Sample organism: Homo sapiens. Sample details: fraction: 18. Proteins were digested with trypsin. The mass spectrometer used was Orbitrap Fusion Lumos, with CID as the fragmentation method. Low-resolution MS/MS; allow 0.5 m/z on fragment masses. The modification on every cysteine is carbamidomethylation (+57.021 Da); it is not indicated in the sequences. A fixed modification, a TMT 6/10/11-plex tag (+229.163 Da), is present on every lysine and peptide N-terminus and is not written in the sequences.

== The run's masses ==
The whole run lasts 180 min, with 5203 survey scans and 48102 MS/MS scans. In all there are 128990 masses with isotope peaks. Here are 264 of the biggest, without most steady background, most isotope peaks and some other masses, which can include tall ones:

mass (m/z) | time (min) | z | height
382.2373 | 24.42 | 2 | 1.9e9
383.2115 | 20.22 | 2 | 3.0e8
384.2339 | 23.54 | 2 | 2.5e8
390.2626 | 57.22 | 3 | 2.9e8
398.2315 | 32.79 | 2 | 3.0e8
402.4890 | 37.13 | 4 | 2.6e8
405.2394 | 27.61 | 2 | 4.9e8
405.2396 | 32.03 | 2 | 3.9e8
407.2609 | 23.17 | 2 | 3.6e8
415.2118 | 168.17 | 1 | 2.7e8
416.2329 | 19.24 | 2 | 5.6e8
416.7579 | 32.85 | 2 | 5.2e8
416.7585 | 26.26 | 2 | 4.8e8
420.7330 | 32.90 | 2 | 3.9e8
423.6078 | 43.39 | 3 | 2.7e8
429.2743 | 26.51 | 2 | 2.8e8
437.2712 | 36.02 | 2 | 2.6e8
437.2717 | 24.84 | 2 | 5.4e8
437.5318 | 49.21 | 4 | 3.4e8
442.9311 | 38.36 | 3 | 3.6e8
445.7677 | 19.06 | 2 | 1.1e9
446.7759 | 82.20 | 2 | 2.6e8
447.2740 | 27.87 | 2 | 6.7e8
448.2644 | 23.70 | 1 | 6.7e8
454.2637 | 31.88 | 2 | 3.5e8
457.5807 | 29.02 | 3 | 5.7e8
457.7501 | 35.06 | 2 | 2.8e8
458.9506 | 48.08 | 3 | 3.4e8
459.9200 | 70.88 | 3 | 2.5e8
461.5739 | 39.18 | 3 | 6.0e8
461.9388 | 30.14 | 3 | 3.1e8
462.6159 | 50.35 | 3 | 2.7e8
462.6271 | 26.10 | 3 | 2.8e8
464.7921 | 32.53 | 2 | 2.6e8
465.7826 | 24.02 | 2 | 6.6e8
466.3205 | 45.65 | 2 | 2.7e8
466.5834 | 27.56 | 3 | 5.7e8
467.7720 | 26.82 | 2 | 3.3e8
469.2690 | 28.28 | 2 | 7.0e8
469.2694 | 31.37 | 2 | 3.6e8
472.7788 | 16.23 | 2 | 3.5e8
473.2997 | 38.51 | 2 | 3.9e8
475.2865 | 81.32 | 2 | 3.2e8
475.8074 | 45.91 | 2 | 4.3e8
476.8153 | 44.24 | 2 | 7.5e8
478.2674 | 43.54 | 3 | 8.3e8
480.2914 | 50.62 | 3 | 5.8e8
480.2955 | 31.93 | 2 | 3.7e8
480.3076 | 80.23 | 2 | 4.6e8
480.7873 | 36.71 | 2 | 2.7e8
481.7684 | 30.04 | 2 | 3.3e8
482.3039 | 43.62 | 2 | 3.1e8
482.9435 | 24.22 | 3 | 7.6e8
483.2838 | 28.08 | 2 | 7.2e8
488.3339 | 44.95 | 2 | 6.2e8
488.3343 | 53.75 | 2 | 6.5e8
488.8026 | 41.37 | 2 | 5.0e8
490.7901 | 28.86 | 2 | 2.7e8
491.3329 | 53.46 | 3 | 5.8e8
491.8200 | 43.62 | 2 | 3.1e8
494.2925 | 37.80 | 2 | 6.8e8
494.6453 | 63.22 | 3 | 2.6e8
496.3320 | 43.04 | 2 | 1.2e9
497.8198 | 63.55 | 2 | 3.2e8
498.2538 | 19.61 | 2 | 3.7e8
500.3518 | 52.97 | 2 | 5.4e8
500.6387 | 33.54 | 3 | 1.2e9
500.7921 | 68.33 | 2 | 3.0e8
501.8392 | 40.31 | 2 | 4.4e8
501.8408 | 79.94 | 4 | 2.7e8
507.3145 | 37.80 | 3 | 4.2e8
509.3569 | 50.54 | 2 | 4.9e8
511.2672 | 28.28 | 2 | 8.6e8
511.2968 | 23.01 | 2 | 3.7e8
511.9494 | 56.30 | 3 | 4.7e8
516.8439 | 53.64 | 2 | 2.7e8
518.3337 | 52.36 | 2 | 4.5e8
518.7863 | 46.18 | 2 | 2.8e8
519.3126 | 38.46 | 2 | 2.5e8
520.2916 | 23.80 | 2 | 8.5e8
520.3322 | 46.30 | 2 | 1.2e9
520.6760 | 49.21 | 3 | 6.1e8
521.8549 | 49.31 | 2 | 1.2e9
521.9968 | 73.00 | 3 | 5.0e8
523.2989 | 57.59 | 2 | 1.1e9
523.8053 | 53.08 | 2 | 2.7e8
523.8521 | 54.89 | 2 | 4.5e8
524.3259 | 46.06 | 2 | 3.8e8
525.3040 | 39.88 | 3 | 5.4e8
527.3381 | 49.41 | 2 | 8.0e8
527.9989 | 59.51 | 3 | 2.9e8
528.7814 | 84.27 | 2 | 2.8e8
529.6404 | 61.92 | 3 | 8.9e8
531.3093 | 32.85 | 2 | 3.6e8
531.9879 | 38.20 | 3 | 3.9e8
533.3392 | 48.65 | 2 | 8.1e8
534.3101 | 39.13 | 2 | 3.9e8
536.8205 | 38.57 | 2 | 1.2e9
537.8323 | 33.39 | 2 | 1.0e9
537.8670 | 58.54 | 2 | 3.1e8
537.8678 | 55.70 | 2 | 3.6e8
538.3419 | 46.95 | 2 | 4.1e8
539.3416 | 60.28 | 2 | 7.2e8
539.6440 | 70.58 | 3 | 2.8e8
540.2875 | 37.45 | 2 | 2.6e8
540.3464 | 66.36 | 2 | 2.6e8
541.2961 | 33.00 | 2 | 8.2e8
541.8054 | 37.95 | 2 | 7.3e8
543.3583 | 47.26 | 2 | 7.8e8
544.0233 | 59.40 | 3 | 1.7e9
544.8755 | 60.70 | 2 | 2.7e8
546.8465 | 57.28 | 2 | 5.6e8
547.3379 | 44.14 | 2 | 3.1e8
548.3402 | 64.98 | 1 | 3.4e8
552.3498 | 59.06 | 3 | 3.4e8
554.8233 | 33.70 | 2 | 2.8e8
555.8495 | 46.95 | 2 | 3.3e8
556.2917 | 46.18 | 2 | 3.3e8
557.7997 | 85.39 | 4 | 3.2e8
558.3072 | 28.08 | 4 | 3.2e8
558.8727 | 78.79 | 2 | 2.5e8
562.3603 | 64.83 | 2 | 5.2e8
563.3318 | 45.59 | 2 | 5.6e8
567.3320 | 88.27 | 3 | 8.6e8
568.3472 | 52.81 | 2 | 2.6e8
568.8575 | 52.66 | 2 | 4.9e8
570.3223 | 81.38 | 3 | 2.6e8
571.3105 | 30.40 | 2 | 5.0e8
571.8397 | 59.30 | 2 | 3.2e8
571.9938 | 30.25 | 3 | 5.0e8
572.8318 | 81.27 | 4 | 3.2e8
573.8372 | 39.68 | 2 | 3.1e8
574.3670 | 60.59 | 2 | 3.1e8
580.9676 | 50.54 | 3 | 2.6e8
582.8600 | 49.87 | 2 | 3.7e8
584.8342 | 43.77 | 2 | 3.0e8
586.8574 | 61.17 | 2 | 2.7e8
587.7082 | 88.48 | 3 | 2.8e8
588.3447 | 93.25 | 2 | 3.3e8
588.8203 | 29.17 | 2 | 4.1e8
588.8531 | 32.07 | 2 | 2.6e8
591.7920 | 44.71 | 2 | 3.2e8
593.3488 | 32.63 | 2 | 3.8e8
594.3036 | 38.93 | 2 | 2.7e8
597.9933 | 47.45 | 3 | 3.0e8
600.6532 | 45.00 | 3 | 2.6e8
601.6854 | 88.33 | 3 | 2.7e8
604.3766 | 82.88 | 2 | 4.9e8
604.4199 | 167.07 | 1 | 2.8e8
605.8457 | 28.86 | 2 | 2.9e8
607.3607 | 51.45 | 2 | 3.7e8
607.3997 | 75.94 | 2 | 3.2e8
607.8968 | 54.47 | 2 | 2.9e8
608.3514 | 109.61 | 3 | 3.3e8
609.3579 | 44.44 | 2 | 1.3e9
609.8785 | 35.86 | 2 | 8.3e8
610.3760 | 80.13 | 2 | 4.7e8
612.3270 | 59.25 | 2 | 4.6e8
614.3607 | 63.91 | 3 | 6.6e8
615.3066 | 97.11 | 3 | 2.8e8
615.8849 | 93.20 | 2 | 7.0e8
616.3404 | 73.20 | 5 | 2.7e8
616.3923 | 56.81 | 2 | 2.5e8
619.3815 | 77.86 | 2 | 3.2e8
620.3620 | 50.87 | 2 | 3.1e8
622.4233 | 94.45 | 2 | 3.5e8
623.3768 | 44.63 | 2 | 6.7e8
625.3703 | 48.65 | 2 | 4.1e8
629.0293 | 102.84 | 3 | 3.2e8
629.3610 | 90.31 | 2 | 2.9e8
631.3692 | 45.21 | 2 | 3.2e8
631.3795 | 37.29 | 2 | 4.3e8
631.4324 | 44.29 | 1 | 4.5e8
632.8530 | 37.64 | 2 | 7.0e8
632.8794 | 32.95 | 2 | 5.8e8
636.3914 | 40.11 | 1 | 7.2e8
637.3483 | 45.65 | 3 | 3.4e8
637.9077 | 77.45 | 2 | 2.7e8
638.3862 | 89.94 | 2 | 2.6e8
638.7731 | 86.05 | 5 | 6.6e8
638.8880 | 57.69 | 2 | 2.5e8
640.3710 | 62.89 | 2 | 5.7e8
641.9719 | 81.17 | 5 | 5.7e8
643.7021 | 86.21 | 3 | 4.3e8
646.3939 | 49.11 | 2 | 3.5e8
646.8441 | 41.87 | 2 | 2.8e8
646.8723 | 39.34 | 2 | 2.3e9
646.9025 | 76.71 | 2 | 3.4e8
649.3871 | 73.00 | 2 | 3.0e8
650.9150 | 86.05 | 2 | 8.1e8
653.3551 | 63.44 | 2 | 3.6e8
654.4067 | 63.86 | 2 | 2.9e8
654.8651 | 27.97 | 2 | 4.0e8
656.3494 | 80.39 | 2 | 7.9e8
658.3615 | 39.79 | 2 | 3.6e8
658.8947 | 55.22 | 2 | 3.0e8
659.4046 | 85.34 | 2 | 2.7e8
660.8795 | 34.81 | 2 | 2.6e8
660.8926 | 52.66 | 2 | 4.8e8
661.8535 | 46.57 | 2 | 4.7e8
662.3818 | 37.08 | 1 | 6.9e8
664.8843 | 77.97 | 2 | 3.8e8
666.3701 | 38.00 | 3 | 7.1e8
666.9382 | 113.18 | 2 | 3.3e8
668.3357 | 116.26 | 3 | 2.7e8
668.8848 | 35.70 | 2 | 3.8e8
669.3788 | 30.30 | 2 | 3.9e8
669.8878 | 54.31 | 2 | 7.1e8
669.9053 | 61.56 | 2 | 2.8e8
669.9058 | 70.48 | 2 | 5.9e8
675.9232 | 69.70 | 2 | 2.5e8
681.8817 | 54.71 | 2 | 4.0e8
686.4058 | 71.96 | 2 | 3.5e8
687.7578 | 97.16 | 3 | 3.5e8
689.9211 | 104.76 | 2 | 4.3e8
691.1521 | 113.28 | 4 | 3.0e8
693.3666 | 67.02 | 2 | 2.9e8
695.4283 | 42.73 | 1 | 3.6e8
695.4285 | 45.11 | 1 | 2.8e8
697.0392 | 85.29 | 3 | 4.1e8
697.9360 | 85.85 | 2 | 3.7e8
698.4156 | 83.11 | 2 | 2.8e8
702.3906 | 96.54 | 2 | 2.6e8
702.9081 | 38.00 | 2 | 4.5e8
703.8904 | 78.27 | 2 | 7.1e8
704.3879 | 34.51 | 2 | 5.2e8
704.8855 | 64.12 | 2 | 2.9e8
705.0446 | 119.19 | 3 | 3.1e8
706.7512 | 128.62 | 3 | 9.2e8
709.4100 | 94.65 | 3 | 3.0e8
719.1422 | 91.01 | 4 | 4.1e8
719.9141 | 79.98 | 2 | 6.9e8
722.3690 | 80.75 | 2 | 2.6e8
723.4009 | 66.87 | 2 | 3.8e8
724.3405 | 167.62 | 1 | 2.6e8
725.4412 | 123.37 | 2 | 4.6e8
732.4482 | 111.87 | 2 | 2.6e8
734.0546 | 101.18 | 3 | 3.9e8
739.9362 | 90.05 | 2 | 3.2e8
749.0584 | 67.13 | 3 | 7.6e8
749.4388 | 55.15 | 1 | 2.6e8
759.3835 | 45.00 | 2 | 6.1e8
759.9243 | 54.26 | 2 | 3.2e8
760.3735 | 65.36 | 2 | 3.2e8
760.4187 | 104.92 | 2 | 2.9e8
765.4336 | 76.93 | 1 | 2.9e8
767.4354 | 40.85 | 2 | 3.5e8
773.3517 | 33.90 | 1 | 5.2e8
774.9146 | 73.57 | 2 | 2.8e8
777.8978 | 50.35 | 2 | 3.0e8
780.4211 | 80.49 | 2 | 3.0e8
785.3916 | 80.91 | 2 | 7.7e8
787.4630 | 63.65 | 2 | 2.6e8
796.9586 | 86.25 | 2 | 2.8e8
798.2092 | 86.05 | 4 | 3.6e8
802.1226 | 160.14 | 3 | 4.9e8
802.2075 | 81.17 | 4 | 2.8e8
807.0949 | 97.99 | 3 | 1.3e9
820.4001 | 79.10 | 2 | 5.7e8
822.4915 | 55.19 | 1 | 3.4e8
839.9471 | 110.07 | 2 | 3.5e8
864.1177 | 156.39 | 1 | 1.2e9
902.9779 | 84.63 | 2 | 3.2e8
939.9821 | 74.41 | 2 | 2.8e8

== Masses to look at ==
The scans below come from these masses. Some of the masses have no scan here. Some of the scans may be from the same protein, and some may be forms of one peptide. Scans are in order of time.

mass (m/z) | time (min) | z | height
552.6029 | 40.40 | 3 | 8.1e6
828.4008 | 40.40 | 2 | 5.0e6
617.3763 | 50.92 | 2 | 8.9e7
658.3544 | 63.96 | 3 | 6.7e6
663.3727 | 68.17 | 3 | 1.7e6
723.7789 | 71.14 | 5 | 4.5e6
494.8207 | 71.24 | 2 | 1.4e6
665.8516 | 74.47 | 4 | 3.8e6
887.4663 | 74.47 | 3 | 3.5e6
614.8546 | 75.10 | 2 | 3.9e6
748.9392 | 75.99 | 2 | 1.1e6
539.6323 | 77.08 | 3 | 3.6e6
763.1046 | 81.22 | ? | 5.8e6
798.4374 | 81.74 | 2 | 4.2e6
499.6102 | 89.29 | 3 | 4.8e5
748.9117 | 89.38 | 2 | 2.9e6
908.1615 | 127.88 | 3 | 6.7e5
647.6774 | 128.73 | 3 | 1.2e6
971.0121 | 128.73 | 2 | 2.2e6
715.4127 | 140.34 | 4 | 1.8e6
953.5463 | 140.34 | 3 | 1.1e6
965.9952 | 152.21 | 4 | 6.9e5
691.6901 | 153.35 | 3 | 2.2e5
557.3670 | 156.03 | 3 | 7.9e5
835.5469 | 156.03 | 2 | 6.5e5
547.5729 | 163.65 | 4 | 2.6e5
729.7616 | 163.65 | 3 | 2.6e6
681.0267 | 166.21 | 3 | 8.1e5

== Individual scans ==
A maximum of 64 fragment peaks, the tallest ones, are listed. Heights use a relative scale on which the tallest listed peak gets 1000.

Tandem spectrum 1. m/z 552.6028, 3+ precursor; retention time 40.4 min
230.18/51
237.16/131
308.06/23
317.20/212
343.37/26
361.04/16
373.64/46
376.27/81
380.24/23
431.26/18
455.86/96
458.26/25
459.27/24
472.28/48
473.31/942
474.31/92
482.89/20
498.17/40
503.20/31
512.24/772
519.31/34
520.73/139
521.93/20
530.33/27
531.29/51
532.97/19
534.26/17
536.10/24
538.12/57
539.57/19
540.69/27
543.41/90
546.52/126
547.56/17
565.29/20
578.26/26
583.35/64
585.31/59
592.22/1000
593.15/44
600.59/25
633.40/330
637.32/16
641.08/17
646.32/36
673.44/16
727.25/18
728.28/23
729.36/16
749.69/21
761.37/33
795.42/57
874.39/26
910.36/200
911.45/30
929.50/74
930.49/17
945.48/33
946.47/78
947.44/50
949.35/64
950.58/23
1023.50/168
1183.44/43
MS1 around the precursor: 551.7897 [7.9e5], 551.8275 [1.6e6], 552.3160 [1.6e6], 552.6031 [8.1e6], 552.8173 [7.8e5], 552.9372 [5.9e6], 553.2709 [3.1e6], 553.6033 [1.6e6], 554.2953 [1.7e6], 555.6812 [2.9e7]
Sequences that fit:
  CCSSADICPK, very high, 99%
Peak annotations:
| m/z | ion |
|---|---|
| 237.16 | y2^2 |
| 317.20 | y3^2 |
| 376.27 | y1 |
| 455.86 | b6^2 |
| 473.31 | y2 |
| 474.31 | y2 isotope |
| 503.20 | b7-H2O^2 |
| 512.24 | b7^2 |
| 546.52 | precursor-H2O^3 |
| 583.35 | b8-H2O^2 |
| 592.22 | b8^2 |
| 633.40 | y3 |
| 637.32 | b3 |
| 795.42 | b5 |
| 910.36 | b6 |
| 911.45 | b6 isotope |
| 1023.50 | b7 |
| 1183.44 | b8 |

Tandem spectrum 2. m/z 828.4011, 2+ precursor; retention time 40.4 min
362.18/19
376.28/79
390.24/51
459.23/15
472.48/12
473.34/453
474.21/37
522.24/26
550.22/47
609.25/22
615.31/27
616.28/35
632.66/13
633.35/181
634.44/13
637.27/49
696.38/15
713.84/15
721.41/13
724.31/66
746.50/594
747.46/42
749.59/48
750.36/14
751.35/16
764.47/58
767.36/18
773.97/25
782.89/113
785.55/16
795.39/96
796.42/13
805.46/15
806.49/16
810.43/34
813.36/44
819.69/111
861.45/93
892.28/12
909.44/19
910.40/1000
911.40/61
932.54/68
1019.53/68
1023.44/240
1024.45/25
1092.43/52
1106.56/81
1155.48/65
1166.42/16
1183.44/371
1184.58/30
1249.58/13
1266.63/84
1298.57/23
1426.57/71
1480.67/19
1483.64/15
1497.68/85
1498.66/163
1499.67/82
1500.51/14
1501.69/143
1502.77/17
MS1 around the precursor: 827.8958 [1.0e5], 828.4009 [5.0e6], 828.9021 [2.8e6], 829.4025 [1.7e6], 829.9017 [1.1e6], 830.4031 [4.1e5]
Same neutral mass as scan 1, at another charge and at about the same time. Recurring here: scan 1's b3, b5, b6, b7, b8, y1, y2 and y3.
Sequences that fit:
  CCSSADICPK, very high, 99%
Peak annotations:
| m/z | ion |
|---|---|
| 362.18 | a1 |
| 376.28 | y1 |
| 390.24 | b1 |
| 473.34 | y2 |
| 474.21 | y2 isotope |
| 522.24 | a2 |
| 550.22 | b2 |
| 609.25 | a3 |
| 615.31 | y3-H2O |
| 616.28 | y3-NH3 |
| 633.35 | y3 |
| 634.44 | y3 isotope |
| 637.27 | b3 |
| 724.31 | b4 |
| 746.50 | y4 |
| 747.46 | y4 isotope |
| 795.39 | b5 |
| 796.42 | b5 isotope |
| 819.69 | precursor-H2O^2 |
| 861.45 | y5 |
| 910.40 | b6 |
| 911.40 | b6 isotope |
| 932.54 | y6 |
| 1019.53 | y7 |
| 1023.44 | b7 |
| 1024.45 | b7 isotope |
| 1106.56 | y8 |
| 1155.48 | a8 |
| 1183.44 | b8 |
| 1184.58 | b8 isotope |
| 1266.63 | y9 |

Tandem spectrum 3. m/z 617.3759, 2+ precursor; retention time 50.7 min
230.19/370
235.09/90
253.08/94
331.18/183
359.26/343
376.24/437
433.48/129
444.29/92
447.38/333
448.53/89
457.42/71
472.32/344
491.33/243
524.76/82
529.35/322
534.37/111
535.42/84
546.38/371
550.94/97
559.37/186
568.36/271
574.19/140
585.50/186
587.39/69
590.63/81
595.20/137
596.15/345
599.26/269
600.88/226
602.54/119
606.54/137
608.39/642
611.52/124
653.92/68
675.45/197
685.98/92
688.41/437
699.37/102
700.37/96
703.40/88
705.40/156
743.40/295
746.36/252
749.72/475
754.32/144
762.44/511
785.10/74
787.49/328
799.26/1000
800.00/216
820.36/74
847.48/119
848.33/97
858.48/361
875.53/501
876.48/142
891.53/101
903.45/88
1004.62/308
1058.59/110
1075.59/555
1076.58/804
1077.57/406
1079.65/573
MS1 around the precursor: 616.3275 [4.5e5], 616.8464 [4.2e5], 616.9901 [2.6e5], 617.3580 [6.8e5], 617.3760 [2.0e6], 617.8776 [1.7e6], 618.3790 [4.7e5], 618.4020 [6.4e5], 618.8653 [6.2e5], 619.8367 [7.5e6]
Sequences that fit:
  ELSEVAK, very high, 99%
Peak annotations:
| m/z | ion |
|---|---|
| 331.18 | a1 |
| 359.26 | b1 |
| 376.24 | y1 |
| 444.29 | a2 |
| 447.38 | y2 |
| 448.53 | y2 isotope |
| 472.32 | b2 |
| 546.38 | y3 |
| 559.37 | b3 |
| 608.39 | precursor-H2O^2 |
| 675.45 | y4 |
| 688.41 | b4 |
| 762.44 | y5 |
| 787.49 | b5 |
| 858.48 | b6 |
| 875.53 | y6 |
| 876.48 | y6 isotope |

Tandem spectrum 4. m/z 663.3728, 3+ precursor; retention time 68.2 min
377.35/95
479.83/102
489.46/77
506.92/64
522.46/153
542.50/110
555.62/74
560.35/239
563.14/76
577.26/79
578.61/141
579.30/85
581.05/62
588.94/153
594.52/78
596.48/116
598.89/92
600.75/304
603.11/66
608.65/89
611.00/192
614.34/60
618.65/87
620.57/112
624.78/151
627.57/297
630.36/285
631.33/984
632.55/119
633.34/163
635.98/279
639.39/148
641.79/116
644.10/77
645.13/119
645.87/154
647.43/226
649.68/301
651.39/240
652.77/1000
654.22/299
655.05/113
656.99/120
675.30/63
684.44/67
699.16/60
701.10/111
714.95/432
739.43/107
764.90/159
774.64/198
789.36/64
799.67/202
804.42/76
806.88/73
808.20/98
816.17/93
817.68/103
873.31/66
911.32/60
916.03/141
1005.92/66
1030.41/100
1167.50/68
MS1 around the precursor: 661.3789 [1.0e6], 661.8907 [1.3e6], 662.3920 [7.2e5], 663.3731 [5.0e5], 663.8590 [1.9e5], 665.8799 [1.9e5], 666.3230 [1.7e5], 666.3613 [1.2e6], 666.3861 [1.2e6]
Sequences that fit: unknown

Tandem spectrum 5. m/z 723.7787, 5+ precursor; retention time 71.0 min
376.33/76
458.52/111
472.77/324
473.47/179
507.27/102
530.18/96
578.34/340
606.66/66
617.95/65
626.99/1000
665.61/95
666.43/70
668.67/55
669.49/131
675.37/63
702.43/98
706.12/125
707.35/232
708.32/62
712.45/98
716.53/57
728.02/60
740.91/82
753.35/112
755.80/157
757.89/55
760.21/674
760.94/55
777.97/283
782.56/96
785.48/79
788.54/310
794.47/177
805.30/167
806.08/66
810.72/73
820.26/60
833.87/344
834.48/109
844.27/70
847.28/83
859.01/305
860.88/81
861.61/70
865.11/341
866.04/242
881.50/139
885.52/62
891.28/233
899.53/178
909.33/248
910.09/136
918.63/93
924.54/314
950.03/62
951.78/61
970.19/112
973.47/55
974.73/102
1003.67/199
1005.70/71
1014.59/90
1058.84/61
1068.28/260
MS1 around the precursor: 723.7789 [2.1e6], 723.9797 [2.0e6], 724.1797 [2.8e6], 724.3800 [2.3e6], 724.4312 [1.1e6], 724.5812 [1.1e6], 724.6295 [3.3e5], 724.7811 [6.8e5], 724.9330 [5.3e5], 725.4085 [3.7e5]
Sequences that fit:
  VEEKPPNPMEGMTEEQKEHEAMK, very high, 99%
Peak annotations:
| m/z | ion |
|---|---|
| 376.33 | y1 |
| 472.77 | b4^2 |
| 507.27 | y2 |
| 578.34 | y3 |
| 626.99 | b7^2 |
| 669.49 | y13^3 |
| 675.37 | b8^2 |
| 707.35 | y4 |
| 708.32 | y4 isotope |
| 740.91 | b9^2 |
| 788.54 | y16^3 |
| 794.47 | y9^2 |
| 833.87 | b11^2 |
| 844.27 | y5 |
| 859.01 | y18^3 or y10^2 |
| 891.28 | y19^3 or b12-NH3^2 |
| 899.53 | b12^2 |
| 909.33 | y11^2 |
| 924.54 | b18^3 |
| 950.03 | b13^2 |
| 973.47 | y6 |
| 1003.67 | y13^2 |
| 1014.59 | b14^2 |
| 1068.28 | y14^2 |

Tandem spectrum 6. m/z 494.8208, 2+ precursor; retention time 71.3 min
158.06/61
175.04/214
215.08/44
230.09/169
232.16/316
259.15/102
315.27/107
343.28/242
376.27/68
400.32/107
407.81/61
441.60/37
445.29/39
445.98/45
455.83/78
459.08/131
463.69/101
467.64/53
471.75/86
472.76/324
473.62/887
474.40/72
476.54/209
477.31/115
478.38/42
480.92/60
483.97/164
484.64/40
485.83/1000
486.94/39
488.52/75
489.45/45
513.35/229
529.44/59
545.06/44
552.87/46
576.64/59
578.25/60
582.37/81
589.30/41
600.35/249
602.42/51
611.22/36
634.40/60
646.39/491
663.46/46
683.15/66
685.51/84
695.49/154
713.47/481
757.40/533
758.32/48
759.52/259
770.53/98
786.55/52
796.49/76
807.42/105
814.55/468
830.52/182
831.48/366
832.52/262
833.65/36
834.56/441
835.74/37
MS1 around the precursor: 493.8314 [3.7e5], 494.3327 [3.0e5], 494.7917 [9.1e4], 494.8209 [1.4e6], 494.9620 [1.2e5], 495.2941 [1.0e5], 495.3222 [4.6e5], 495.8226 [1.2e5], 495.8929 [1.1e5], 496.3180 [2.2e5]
Sequences that fit:
  LGISLTR, low, 50%
  IGISLTR, low, 50%
Peak annotations, assuming the first:
| m/z | ion |
|---|---|
| 158.06 | y1-NH3 |
| 175.04 | y1 |
| 259.15 | y2-NH3 |
| 315.27 | a1 |
| 343.28 | b1 |
| 400.32 | b2 |
| 485.83 | precursor-H2O^2 |
| 513.35 | b3 |
| 582.37 | b4-H2O |
| 589.30 | y5 |
| 600.35 | b4 |
| 646.39 | y6 |
| 685.51 | a5 |
| 695.49 | b5-H2O |
| 713.47 | b5 |
| 786.55 | a6 |
| 796.49 | b6-H2O |
| 814.55 | b6 |

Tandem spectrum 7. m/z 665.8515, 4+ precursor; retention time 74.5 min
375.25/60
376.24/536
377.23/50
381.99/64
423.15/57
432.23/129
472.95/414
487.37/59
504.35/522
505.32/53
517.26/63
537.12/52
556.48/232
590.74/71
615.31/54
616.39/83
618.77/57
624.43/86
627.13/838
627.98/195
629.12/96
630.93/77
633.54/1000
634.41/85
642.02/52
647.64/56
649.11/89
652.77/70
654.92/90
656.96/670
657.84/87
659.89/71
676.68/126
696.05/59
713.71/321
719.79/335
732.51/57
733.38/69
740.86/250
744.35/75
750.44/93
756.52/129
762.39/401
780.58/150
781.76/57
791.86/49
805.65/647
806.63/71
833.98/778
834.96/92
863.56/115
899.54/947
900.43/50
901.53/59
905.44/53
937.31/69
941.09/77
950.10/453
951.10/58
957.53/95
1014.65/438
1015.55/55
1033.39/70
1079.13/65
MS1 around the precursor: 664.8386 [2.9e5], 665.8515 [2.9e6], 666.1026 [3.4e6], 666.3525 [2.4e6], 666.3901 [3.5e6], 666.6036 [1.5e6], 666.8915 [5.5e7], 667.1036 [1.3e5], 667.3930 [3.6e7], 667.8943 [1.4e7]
Compared with scan 5, this peptide measures about 954.48 Da lighter. Recurring here: scan 5's b4^2, b7^2, b9^2, b11^2, b12^2, b13^2, b14^2 and y1. Moved by the same mass, divided by the ion's charge: scan 5's y11^2 to 432.23 (y5^2 here), y14^2 to 590.74 (y8^2 here).
Sequences that fit:
  VEEKPPNPMEGMTEEQK, very high, 99%
Peak annotations:
| m/z | ion |
|---|---|
| 376.24 | y1 |
| 377.23 | y1 isotope |
| 432.23 | y5^2 |
| 472.95 | b4^2 |
| 487.37 | y2-NH3 |
| 504.35 | y2 |
| 505.32 | y2 isotope |
| 590.74 | y8^2 |
| 616.39 | y3-NH3 |
| 627.13 | b7^2 |
| 633.54 | y3 |
| 634.41 | y3 isotope |
| 740.86 | b9^2 |
| 762.39 | y4 |
| 805.65 | b10^2 |
| 833.98 | b11^2 |
| 863.56 | y5 |
| 899.54 | b12^2 |
| 950.10 | b13^2 |
| 1014.65 | b14^2 |
| 1079.13 | b15^2 |

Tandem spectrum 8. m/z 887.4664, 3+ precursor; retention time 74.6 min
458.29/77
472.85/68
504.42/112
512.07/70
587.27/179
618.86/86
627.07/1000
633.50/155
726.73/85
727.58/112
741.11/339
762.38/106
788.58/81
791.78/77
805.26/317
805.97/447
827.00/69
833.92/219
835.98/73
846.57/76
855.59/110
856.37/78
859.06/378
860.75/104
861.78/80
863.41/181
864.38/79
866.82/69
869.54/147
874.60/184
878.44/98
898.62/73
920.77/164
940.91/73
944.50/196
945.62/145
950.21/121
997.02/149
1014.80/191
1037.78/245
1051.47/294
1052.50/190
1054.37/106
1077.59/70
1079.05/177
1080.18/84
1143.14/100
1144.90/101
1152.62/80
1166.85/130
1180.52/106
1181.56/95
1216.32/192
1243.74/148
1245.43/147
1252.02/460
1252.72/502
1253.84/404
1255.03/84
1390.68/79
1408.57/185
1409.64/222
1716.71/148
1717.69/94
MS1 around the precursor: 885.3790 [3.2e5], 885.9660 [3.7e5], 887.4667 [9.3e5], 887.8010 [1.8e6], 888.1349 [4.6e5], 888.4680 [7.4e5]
The same neutral mass as scan 7, in a different charge state and at about the same time. Recurring here: that scan's b10^2, b11^2, b13^2, b14^2, b15^2, y2, y4 and y5.
Sequences that fit:
  VEEKPPNPMEGMTEEQK, very high, 99%
Peak annotations:
| m/z | ion |
|---|---|
| 458.29 | b2 |
| 472.85 | b4^2 |
| 504.42 | y2 |
| 587.27 | b3 |
| 627.07 | b7^2 |
| 741.11 | b9^2 |
| 762.38 | y4 |
| 805.26 | b10^2 |
| 833.92 | b11^2 |
| 859.06 | y13^2 |
| 863.41 | y5 |
| 864.38 | y5 isotope |
| 940.91 | b13-H2O^2 |
| 944.50 | b4 |
| 945.62 | b4 isotope |
| 950.21 | b13^2 |
| 1014.80 | b14^2 |
| 1037.78 | y14^2 |
| 1051.47 | y7 |
| 1052.50 | y7 isotope |
| 1079.05 | b15^2 |
| 1143.14 | b16^2 |
| 1166.85 | y16^2 |
| 1180.52 | y8 |
| 1181.56 | y8 isotope |
| 1252.72 | b7 |
| 1253.84 | b7 isotope |
| 1390.68 | y10-H2O |
| 1408.57 | y10 |
| 1716.71 | y13 |
| 1717.69 | y13 isotope |

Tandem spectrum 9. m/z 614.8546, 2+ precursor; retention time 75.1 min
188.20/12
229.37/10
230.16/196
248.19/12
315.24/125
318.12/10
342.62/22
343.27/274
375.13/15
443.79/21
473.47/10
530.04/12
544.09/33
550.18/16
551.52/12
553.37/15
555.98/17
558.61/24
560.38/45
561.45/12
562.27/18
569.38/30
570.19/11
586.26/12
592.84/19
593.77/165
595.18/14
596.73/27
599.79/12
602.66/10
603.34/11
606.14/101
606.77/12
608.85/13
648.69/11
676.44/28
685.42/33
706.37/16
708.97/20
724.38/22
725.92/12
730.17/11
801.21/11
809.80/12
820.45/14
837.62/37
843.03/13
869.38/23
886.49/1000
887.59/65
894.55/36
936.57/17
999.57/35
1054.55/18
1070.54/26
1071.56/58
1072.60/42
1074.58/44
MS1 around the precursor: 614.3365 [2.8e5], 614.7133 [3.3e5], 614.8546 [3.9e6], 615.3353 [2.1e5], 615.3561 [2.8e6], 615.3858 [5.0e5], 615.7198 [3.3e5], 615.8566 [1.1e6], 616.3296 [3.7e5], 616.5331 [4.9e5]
Sequences that fit:
  IPLNGLGCR, very high, 99%
Peak annotations:
| m/z | ion |
|---|---|
| 315.24 | a1 |
| 343.27 | b1 |
| 443.79 | y8^2 |
| 606.14 | precursor-H2O^2 |
| 676.44 | y6 |
| 724.38 | b5 |
| 837.62 | b6 |
| 869.38 | y8-NH3 |
| 886.49 | y8 |
| 887.59 | y8 isotope |
| 894.55 | b7 |

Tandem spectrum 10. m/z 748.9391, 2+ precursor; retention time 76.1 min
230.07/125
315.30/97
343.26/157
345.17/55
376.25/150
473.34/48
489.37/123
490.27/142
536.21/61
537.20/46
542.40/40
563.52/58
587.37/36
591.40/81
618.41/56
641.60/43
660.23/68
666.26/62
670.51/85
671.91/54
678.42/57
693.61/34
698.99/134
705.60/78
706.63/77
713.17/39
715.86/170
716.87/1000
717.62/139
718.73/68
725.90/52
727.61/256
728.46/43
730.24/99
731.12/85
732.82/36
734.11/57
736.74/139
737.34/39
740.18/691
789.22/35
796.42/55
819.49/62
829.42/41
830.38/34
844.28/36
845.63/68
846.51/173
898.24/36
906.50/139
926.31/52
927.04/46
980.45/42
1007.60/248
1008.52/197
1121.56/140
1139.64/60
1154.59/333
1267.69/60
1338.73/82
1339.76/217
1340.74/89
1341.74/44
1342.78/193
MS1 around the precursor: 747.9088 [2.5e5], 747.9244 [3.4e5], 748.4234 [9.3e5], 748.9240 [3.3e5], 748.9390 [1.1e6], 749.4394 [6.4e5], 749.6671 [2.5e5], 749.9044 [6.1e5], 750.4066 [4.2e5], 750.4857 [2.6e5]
Sequences that fit:
  IFTSNSEIK, very high, 99%
Peak annotations:
| m/z | ion |
|---|---|
| 315.30 | a1 |
| 343.26 | b1 |
| 376.25 | y1 |
| 489.37 | y2 |
| 490.27 | b2 |
| 591.40 | b3 |
| 618.41 | y3 |
| 678.42 | b4 |
| 740.18 | precursor-H2O^2 |
| 819.49 | y5 |
| 906.50 | y6 |
| 1007.60 | y7 |
| 1008.52 | b7 |
| 1121.56 | b8 |
| 1154.59 | y8 |

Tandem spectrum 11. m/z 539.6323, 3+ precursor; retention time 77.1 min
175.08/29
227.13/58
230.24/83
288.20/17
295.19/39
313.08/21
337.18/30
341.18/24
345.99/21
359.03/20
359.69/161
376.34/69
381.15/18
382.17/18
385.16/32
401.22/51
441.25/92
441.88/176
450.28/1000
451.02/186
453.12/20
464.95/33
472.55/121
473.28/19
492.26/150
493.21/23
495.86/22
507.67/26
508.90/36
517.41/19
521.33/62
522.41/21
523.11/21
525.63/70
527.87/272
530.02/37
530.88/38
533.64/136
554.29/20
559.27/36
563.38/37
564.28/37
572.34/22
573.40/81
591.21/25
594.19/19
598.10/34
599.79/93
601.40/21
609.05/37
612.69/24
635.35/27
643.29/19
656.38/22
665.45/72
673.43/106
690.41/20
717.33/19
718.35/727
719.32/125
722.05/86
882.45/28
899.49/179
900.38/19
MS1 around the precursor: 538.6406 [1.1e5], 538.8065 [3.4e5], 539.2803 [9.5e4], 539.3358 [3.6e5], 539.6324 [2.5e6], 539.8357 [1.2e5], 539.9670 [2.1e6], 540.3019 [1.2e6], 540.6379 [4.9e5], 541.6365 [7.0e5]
Sequences that fit:
  YVPEPENSALLR, very high, 99%
Peak annotations:
| m/z | ion |
|---|---|
| 175.08 | y1 |
| 288.20 | y2 |
| 337.18 | y6^2 |
| 359.69 | b4^2 |
| 401.22 | y3 |
| 441.25 | y8-H2O^2 |
| 450.28 | y8^2 |
| 492.26 | b2 |
| 493.21 | b2 isotope |
| 533.64 | precursor-H2O^3 |
| 559.27 | y5 |
| 563.38 | y10^2 |
| 573.40 | b8^2 |
| 599.79 | b9-H2O^2 |
| 665.45 | b10^2 |
| 673.43 | y6 |
| 690.41 | a4 |
| 718.35 | b4 |
| 719.32 | b4 isotope |
| 722.05 | b11^2 |
| 882.45 | y8-NH3 |
| 899.49 | y8 |
| 900.38 | y8 isotope |

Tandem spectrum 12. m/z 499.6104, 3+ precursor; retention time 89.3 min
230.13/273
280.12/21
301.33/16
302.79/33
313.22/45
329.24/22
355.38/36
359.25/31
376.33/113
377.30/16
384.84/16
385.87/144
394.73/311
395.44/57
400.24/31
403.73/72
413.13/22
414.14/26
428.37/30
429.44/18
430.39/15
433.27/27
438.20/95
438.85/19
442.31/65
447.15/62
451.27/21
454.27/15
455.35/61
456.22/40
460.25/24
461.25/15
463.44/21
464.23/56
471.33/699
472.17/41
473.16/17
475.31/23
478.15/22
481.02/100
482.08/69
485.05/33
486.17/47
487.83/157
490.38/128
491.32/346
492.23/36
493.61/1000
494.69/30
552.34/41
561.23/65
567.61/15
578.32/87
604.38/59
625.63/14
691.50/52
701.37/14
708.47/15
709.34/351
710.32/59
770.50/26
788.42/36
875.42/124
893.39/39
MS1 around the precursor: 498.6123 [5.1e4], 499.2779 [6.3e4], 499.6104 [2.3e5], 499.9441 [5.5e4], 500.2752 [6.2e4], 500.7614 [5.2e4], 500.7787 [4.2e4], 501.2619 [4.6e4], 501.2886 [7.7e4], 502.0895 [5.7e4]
Sequences that fit:
  SFNMPSLDK, very high, 99%
Peak annotations:
| m/z | ion |
|---|---|
| 359.25 | y1-NH3 |
| 376.33 | y1 |
| 377.30 | y1 isotope |
| 385.87 | y5-H2O^2 |
| 394.73 | y5^2 |
| 403.73 | b5^2 |
| 438.20 | b6-H2O^2 |
| 460.25 | y6^2 |
| 464.23 | b2 |
| 491.32 | y2 |
| 492.23 | y2 isotope |
| 493.61 | precursor-H2O^3 |
| 578.32 | b3 |
| 604.38 | y3 |
| 691.50 | y4 |
| 709.34 | b4 |
| 710.32 | b4 isotope |
| 770.50 | y5-H2O |
| 875.42 | b6-H2O |
| 893.39 | b6 |

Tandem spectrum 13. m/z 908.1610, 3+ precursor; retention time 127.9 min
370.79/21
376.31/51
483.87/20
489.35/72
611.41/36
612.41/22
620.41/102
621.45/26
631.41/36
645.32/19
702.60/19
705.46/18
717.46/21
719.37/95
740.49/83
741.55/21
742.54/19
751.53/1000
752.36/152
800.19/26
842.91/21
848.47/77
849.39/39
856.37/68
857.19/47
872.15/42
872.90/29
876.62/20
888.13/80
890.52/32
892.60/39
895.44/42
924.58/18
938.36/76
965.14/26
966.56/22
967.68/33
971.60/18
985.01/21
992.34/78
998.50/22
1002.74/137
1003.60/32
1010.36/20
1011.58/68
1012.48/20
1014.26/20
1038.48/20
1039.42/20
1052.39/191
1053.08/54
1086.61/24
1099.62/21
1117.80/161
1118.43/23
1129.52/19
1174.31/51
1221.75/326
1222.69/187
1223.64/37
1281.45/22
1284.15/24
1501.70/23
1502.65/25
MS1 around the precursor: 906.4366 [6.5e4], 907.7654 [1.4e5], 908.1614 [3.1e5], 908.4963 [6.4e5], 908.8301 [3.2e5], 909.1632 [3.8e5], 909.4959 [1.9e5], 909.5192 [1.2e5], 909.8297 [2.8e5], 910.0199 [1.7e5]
Sequences that fit:
  RLLQPEYCPDPLYEVMLK, very high, 99%
Peak annotations:
| m/z | ion |
|---|---|
| 370.79 | b4^2 |
| 376.31 | y1 |
| 483.87 | b6^2 |
| 489.35 | y2 |
| 611.41 | y8^2 |
| 620.41 | y3 |
| 621.45 | y3 isotope |
| 717.46 | y10^2 |
| 719.37 | y4 |
| 740.49 | b4 |
| 741.55 | b4 isotope |
| 751.53 | b10^2 |
| 848.47 | y5 |
| 849.39 | y5 isotope |
| 856.37 | b12^2 |
| 966.56 | b6 |
| 1002.74 | b14^2 |
| 1011.58 | y6 |
| 1012.48 | y6 isotope |
| 1052.39 | b15^2 |
| 1117.80 | b16^2 |
| 1174.31 | b17^2 |
| 1221.75 | y8 |
| 1222.69 | y8 isotope |
| 1501.70 | b10 |
| 1502.65 | b10 isotope |

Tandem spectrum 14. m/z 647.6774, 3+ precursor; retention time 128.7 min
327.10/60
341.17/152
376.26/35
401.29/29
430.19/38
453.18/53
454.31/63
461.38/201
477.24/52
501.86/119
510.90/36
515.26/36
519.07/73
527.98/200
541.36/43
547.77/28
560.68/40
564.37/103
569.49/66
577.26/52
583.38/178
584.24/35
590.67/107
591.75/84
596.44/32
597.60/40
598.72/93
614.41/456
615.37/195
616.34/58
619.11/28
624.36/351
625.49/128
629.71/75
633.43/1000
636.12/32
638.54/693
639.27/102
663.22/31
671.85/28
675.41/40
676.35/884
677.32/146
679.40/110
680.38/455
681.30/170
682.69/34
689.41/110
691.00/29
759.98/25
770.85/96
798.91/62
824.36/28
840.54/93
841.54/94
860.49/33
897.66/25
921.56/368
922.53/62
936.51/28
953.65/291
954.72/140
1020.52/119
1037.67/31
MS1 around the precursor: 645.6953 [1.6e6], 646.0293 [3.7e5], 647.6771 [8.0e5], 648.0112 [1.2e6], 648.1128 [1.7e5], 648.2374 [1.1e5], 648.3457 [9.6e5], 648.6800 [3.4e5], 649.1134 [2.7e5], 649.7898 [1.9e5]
Sequences that fit:
  SEMVPSCPFIYIIR, very high, 99%
Peak annotations:
| m/z | ion |
|---|---|
| 401.29 | y3 |
| 461.38 | y7^2 |
| 501.86 | b7-H2O^2 |
| 510.90 | b7^2 |
| 541.36 | y8^2 |
| 564.37 | y4 |
| 577.26 | b3 |
| 633.43 | y10^2 |
| 676.35 | b4 |
| 677.32 | b4 isotope |
| 680.38 | b10-H2O^2 |
| 689.41 | b10^2 |
| 770.85 | b11^2 |
| 860.49 | b6 |
| 921.56 | y7 |
| 922.53 | y7 isotope |
| 1020.52 | b7 |

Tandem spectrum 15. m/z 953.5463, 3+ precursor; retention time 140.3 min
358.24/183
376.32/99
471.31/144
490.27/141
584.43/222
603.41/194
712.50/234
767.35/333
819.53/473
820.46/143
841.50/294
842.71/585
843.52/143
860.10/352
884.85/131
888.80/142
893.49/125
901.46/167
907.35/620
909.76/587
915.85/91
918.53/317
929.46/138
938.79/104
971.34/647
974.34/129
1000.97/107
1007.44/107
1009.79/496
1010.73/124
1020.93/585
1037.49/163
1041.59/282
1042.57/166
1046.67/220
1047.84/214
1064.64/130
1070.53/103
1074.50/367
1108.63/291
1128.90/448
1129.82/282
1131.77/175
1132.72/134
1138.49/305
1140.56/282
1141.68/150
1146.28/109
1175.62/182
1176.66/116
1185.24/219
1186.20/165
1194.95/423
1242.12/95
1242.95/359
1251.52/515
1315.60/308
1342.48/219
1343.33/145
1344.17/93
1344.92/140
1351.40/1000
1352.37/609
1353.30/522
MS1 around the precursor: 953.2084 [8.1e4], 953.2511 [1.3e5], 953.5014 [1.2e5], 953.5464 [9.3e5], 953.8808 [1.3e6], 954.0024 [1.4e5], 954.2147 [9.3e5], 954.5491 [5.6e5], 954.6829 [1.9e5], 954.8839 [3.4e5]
Sequences that fit:
  QLLQEAEVWKEQVSELNK, very high, 99%
Peak annotations:
| m/z | ion |
|---|---|
| 358.24 | b1 |
| 376.32 | y1 |
| 471.31 | b2 |
| 490.27 | y2 |
| 584.43 | b3 |
| 603.41 | y3 |
| 712.50 | b4 |
| 767.35 | y9^2 |
| 819.53 | y5 |
| 820.46 | y5 isotope |
| 841.50 | b5 |
| 842.71 | b10^2 |
| 860.10 | y10^2 |
| 907.35 | b11^2 |
| 909.76 | y11^2 |
| 918.53 | y6 |
| 971.34 | b12^2 |
| 974.34 | y12^2 |
| 1009.79 | y13^2 |
| 1020.93 | b13^2 |
| 1041.59 | b7 |
| 1042.57 | b7 isotope |
| 1046.67 | y7 |
| 1074.50 | y14^2 |
| 1128.90 | b15^2 |
| 1138.49 | y15^2 |
| 1140.56 | b8 |
| 1141.68 | b8 isotope |
| 1175.62 | y8 |
| 1176.66 | y8 isotope |
| 1185.24 | b16^2 |
| 1194.95 | y16^2 |
| 1242.12 | b17^2 or y17-H2O^2 |
| 1251.52 | y17^2 |

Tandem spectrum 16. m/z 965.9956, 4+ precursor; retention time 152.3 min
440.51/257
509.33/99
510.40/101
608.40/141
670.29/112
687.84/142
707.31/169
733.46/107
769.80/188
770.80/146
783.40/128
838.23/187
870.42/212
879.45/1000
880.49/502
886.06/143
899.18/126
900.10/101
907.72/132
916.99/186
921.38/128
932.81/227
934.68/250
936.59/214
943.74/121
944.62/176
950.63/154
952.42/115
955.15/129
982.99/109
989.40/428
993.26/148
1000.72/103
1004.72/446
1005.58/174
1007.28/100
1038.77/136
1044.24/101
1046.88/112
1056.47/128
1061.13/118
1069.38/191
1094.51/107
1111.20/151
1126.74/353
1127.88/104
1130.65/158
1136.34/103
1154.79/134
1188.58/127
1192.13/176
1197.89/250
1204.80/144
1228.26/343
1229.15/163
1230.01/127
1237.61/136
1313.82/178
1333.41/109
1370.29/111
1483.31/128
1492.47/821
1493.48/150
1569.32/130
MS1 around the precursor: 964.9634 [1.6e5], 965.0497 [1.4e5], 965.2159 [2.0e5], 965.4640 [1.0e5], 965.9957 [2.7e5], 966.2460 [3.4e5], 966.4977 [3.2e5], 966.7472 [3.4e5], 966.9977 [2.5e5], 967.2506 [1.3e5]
Sequences that fit:
  STDELEIIDEYIKENGFGLDGGQPGPGEGLPR, high, 90%
Peak annotations:
| m/z | ion |
|---|---|
| 440.51 | y9^2 |
| 707.31 | y7-H2O |
| 879.45 | y9 |
| 880.49 | y9 isotope |
| 1004.72 | b13^2 |
| 1069.38 | b14^2 |
| 1130.65 | b8 |
| 1154.79 | b16^2 |
| 1228.26 | b17^2 |

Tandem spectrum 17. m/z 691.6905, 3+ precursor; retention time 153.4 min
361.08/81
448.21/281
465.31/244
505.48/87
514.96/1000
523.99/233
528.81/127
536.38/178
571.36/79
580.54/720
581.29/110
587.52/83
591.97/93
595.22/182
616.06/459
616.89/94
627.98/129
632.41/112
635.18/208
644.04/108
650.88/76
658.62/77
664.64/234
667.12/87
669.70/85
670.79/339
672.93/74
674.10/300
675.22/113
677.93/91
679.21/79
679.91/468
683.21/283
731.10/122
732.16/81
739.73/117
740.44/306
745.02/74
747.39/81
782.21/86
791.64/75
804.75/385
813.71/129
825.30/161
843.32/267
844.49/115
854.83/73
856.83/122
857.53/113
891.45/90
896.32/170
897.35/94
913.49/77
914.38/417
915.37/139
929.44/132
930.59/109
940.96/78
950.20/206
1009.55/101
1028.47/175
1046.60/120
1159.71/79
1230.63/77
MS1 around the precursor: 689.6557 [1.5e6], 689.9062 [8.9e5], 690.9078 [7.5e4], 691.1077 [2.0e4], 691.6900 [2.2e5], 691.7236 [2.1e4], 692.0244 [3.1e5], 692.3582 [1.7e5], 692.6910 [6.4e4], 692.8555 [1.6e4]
Sequences that fit:
  FAADIISVLAM(ox)TM(ox)SGER, high, 90%
Peak annotations:
| m/z | ion |
|---|---|
| 361.08 | y3 |
| 448.21 | y4 or b2 |
| 523.99 | b8^2 |
| 571.36 | b9-H2O^2 |
| 580.54 | b9^2 |
| 595.22 | y5 |
| 616.06 | b10^2 |
| 679.21 | y6-NH3 |
| 731.10 | b12-H2O^2 |
| 747.39 | b5 |
| 813.71 | y15^2 or b13^2 |
| 825.30 | y7-H2O |
| 843.32 | y7 |
| 844.49 | y7 isotope |
| 856.83 | b14^2 |
| 896.32 | y8-H2O |
| 897.35 | y8-H2O isotope |
| 914.38 | y8 |
| 915.37 | y8 isotope |
| 929.44 | b7-H2O |
| 940.96 | b16-H2O^2 |
| 950.20 | b16^2 |
| 1046.60 | b8 |
| 1159.71 | b9 |
| 1230.63 | b10 |

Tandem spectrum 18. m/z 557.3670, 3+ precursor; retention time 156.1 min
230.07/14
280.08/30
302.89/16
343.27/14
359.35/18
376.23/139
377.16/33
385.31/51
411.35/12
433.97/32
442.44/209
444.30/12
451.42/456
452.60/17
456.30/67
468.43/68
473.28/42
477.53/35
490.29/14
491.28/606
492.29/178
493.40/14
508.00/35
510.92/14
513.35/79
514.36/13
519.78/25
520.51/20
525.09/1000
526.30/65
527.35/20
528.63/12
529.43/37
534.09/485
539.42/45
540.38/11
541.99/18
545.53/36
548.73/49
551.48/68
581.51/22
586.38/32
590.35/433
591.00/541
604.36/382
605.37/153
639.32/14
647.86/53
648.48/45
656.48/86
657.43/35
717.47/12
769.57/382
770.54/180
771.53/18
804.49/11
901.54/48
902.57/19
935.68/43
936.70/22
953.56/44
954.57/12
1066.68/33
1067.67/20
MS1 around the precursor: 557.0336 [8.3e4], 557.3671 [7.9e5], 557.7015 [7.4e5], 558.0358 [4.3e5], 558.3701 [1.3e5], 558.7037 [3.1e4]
Sequences that fit:
  LLTVLPSLLDK, very high, 99%
Peak annotations:
| m/z | ion |
|---|---|
| 376.23 | y1 |
| 377.16 | y1 isotope |
| 385.31 | b5^2 |
| 433.97 | b6^2 |
| 442.44 | y6-H2O^2 |
| 451.42 | y6^2 |
| 456.30 | b2 |
| 468.43 | b7-H2O^2 |
| 473.28 | y2-H2O |
| 477.53 | b7^2 |
| 491.28 | y2 |
| 492.29 | y2 isotope |
| 508.00 | y7^2 |
| 525.09 | b8-H2O^2 |
| 529.43 | a3 |
| 534.09 | b8^2 |
| 539.42 | b3-H2O |
| 540.38 | b3-H2O isotope |
| 581.51 | b9-H2O^2 |
| 586.38 | y3-H2O |
| 590.35 | b9^2 |
| 604.36 | y3 |
| 605.37 | y3 isotope |
| 647.86 | b10^2 |
| 656.48 | b4 |
| 657.43 | b4 isotope |
| 769.57 | b5 |
| 770.54 | b5 isotope |
| 804.49 | y5 |
| 901.54 | y6 |
| 902.57 | y6 isotope |
| 935.68 | b7-H2O |
| 936.70 | b7-H2O isotope |
| 953.56 | b7 |
| 954.57 | b7 isotope |
| 1066.68 | b8 |
| 1067.67 | b8 isotope |

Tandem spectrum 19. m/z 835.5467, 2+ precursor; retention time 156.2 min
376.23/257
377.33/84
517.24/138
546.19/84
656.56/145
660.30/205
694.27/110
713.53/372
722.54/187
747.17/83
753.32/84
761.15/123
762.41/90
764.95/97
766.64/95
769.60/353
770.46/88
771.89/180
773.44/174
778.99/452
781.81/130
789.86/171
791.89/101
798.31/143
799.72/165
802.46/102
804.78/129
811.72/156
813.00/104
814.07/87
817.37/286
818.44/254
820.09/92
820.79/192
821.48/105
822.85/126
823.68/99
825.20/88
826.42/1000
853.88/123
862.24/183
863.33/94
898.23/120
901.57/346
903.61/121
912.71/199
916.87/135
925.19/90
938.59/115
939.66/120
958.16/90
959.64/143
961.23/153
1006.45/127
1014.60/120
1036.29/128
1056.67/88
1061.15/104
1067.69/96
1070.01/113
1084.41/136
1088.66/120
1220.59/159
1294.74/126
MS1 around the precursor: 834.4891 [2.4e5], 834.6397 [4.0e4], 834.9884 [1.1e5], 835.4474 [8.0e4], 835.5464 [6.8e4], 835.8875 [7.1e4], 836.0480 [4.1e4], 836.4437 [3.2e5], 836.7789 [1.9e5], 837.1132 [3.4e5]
Same neutral mass as scan 18, at another charge and at about the same time. Recurring here: that scan's b4, b5, y1 and y6.
Sequences that fit:
  LLTVLPSLLDK, high, 90%
Peak annotations:
| m/z | ion |
|---|---|
| 376.23 | y1 |
| 377.33 | y1 isotope |
| 656.56 | b4 |
| 769.60 | b5 |
| 770.46 | b5 isotope |
| 826.42 | precursor-H2O^2 |
| 901.57 | y6 |
| 1014.60 | y7 |
| 1294.74 | b10 |

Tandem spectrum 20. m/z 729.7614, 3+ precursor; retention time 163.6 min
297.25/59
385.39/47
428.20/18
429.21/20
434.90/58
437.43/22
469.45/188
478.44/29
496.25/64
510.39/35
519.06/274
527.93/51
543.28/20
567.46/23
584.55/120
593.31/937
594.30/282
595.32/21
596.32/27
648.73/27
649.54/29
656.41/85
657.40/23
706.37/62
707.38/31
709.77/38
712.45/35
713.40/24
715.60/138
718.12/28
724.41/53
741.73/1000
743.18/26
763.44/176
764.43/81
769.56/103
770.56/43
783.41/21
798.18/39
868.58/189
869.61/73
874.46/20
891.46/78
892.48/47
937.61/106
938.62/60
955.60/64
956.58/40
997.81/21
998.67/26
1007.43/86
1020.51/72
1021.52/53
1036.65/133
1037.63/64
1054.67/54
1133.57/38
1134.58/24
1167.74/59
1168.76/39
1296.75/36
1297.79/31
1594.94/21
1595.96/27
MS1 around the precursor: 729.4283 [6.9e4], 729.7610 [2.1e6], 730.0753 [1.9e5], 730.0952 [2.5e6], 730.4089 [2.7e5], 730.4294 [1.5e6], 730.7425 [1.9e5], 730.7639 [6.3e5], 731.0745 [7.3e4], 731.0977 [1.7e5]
Sequences that fit:
  LAELLVSVLEQGLPPSHR, very high, 99%
Peak annotations:
| m/z | ion |
|---|---|
| 297.25 | y5^2 |
| 496.25 | y4 |
| 543.28 | b3 |
| 567.46 | y10^2 |
| 584.55 | b9^2 |
| 593.31 | y5 |
| 594.30 | y5 isotope |
| 656.41 | b4 |
| 657.40 | b4 isotope |
| 706.37 | y6 |
| 707.38 | y6 isotope |
| 741.73 | b12^2 |
| 763.44 | y7 |
| 764.43 | y7 isotope |
| 769.56 | b5 |
| 770.56 | b5 isotope |
| 798.18 | b13^2 |
| 868.58 | b6 |
| 869.61 | b6 isotope |
| 874.46 | y8-NH3 |
| 891.46 | y8 |
| 892.48 | y8 isotope |
| 937.61 | b7-H2O |
| 955.60 | b7 |
| 956.58 | b7 isotope |
| 1007.43 | b17^2 |
| 1020.51 | y9 |
| 1021.52 | y9 isotope |
| 1036.65 | b8-H2O |
| 1037.63 | b8-H2O isotope |
| 1054.67 | b8 |
| 1133.57 | y10 |
| 1134.58 | y10 isotope |
| 1167.74 | b9 |
| 1168.76 | b9 isotope |
| 1296.75 | b10 |
| 1297.79 | b10 isotope |
| 1594.94 | b13 |

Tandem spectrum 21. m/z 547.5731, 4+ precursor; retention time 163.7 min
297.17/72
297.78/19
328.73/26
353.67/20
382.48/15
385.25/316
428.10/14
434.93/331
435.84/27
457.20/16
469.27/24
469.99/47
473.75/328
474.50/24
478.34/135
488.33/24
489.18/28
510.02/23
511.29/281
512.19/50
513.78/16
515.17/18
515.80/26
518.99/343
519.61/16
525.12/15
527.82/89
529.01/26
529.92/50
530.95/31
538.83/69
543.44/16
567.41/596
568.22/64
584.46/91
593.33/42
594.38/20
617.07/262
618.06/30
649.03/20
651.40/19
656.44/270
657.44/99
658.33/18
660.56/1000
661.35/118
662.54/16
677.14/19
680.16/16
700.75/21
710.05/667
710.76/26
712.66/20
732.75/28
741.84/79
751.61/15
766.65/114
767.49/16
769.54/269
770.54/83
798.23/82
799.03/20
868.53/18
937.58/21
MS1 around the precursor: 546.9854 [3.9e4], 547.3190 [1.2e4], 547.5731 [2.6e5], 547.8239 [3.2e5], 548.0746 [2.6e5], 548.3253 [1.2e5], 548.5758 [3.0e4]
Same neutral mass as scan 20, in a different charge state and at about the same time. Shared peaks include that scan's b4, b5, b9^2, b13^2, y5, y5^2 and y10^2.
Sequences that fit:
  LAELLVSVLEQGLPPSHR, very high, 99%
Peak annotations:
| m/z | ion |
|---|---|
| 297.17 | y5^2 |
| 385.25 | b5^2 |
| 473.75 | y13^3 |
| 478.34 | y4-H2O or b7^2 |
| 527.82 | b8^2 |
| 567.41 | y10^2 |
| 584.46 | b9^2 |
| 593.33 | y5 |
| 594.38 | y5 isotope |
| 617.07 | y11^2 |
| 649.03 | b10^2 |
| 656.44 | b4 |
| 657.44 | b4 isotope |
| 660.56 | y12^2 |
| 710.05 | y13^2 |
| 766.65 | y14^2 |
| 769.54 | b5 |
| 770.54 | b5 isotope |
| 798.23 | b13^2 |
| 937.58 | b7-H2O |

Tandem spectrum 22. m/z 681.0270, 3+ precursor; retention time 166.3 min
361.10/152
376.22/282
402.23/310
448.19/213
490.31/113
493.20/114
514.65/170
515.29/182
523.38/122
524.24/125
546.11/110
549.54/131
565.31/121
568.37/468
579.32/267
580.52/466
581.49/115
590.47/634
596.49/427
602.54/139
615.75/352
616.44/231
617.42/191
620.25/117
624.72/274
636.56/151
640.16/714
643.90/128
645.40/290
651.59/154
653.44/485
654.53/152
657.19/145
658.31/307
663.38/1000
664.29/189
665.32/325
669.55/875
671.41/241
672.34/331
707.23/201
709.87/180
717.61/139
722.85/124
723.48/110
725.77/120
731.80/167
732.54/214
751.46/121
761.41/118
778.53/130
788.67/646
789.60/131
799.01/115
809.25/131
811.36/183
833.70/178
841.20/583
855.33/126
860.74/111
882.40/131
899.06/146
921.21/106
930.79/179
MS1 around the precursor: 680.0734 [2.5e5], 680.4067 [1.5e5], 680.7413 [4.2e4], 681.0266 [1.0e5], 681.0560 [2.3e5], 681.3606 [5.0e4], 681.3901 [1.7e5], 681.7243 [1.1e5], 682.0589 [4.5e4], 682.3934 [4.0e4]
Relative to scan 17, this peptide measures about 31.99 Da lighter. Recurring here: that scan's b9^2, b10^2 and y3. Shifted by that mass, divided by the ion's charge: that scan's b14^2 to 841.20, y7 to 811.36, y8 to 882.40.
Sequences that fit:
  FAADIISVLAMTMSGER, high, 90%
Peak annotations:
| m/z | ion |
|---|---|
| 361.10 | y3 |
| 448.19 | y4 or b2 |
| 579.32 | y5 |
| 580.52 | b9^2 |
| 615.75 | b10^2 |
| 672.34 | b11-H2O^2 |
| 731.80 | b12^2 |
| 811.36 | y7 |
| 841.20 | b14^2 |
| 882.40 | y8 |

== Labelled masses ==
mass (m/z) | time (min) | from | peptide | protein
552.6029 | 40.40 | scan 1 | CCSSADICPK | PRIM1
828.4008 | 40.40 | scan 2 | CCSSADICPK | PRIM1
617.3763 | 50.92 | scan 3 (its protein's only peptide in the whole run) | ELSEVAK | FBXO38 (rests on one peptide)
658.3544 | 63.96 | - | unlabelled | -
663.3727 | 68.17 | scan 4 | unlabelled | -
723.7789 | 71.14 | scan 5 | VEEKPPNPMEGMTEEQKEHEAMK | RIC8A
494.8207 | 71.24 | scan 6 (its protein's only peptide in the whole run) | LGISLTR (I or L uncertain) | PNPLA2 (or a close relative) (rests on one peptide)
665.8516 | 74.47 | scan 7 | VEEKPPNPMEGMTEEQK | RIC8A
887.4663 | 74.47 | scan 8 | VEEKPPNPMEGMTEEQK | RIC8A
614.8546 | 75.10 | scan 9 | IPLNGLGCR | MET
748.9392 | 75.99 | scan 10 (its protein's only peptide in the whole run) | IFTSNSEIK | METTL25 (rests on one peptide)
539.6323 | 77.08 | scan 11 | YVPEPENSALLR | PSMD2
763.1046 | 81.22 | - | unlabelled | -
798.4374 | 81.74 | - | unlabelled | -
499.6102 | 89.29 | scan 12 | SFNMPSLDK | MIA2 (or a close relative)
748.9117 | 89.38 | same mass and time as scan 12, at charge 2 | SFNMPSLDK | MIA2 (or a close relative)
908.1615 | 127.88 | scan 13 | RLLQPEYCPDPLYEVMLK | MET
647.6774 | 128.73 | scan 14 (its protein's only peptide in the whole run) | SEMVPSCPFIYIIR | NUP85 (rests on one peptide)
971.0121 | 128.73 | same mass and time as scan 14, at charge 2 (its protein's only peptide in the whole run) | SEMVPSCPFIYIIR | NUP85 (rests on one peptide)
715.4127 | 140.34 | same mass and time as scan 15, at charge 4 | QLLQEAEVWKEQVSELNK | MIA2 (or a close relative)
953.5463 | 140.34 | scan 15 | QLLQEAEVWKEQVSELNK | MIA2 (or a close relative)
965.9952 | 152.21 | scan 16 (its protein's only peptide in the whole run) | STDELEIIDEYIKENGFGLDGGQPGPGEGLPR | RELB (rests on one peptide)
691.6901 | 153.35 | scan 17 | FAADIISVLAM(ox)TM(ox)SGER | PSMD2
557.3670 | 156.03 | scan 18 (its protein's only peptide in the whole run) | LLTVLPSLLDK | CCHCR1 (rests on one peptide)
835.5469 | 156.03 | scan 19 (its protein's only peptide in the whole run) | LLTVLPSLLDK | CCHCR1 (rests on one peptide)
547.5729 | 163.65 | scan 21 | LAELLVSVLEQGLPPSHR | RIC8A
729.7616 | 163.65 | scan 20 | LAELLVSVLEQGLPPSHR | RIC8A
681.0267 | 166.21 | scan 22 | FAADIISVLAMTMSGER | PSMD2

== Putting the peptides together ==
- Scans 5, 7, 8, 20 and 21: 3 peptides of Chaperone Ric-8A (RIC8A, Q9NPQ8). These scans cover residues 46-63 and 460-482 of its 531 residues.
- Scans 9 and 13: 2 peptides of Hepatocyte growth factor receptor (MET, P08581). These scans cover residues 513-521 and 1301-1318 of its 1390 residues.
- Scans 11, 17 and 22: 2 peptides of 26S proteasome non-ATPase regulatory subunit 2 (PSMD2, Q13200). These scans cover residues 121-137 and 239-250 of its 908 residues.
- Scans 12 and 15: 2 peptides of Melanoma inhibitory activity protein 2 (MIA2, Q96PC5). These scans cover residues 832-849 and 1250-1258 of its 1412 residues. Each could also come from a close relative.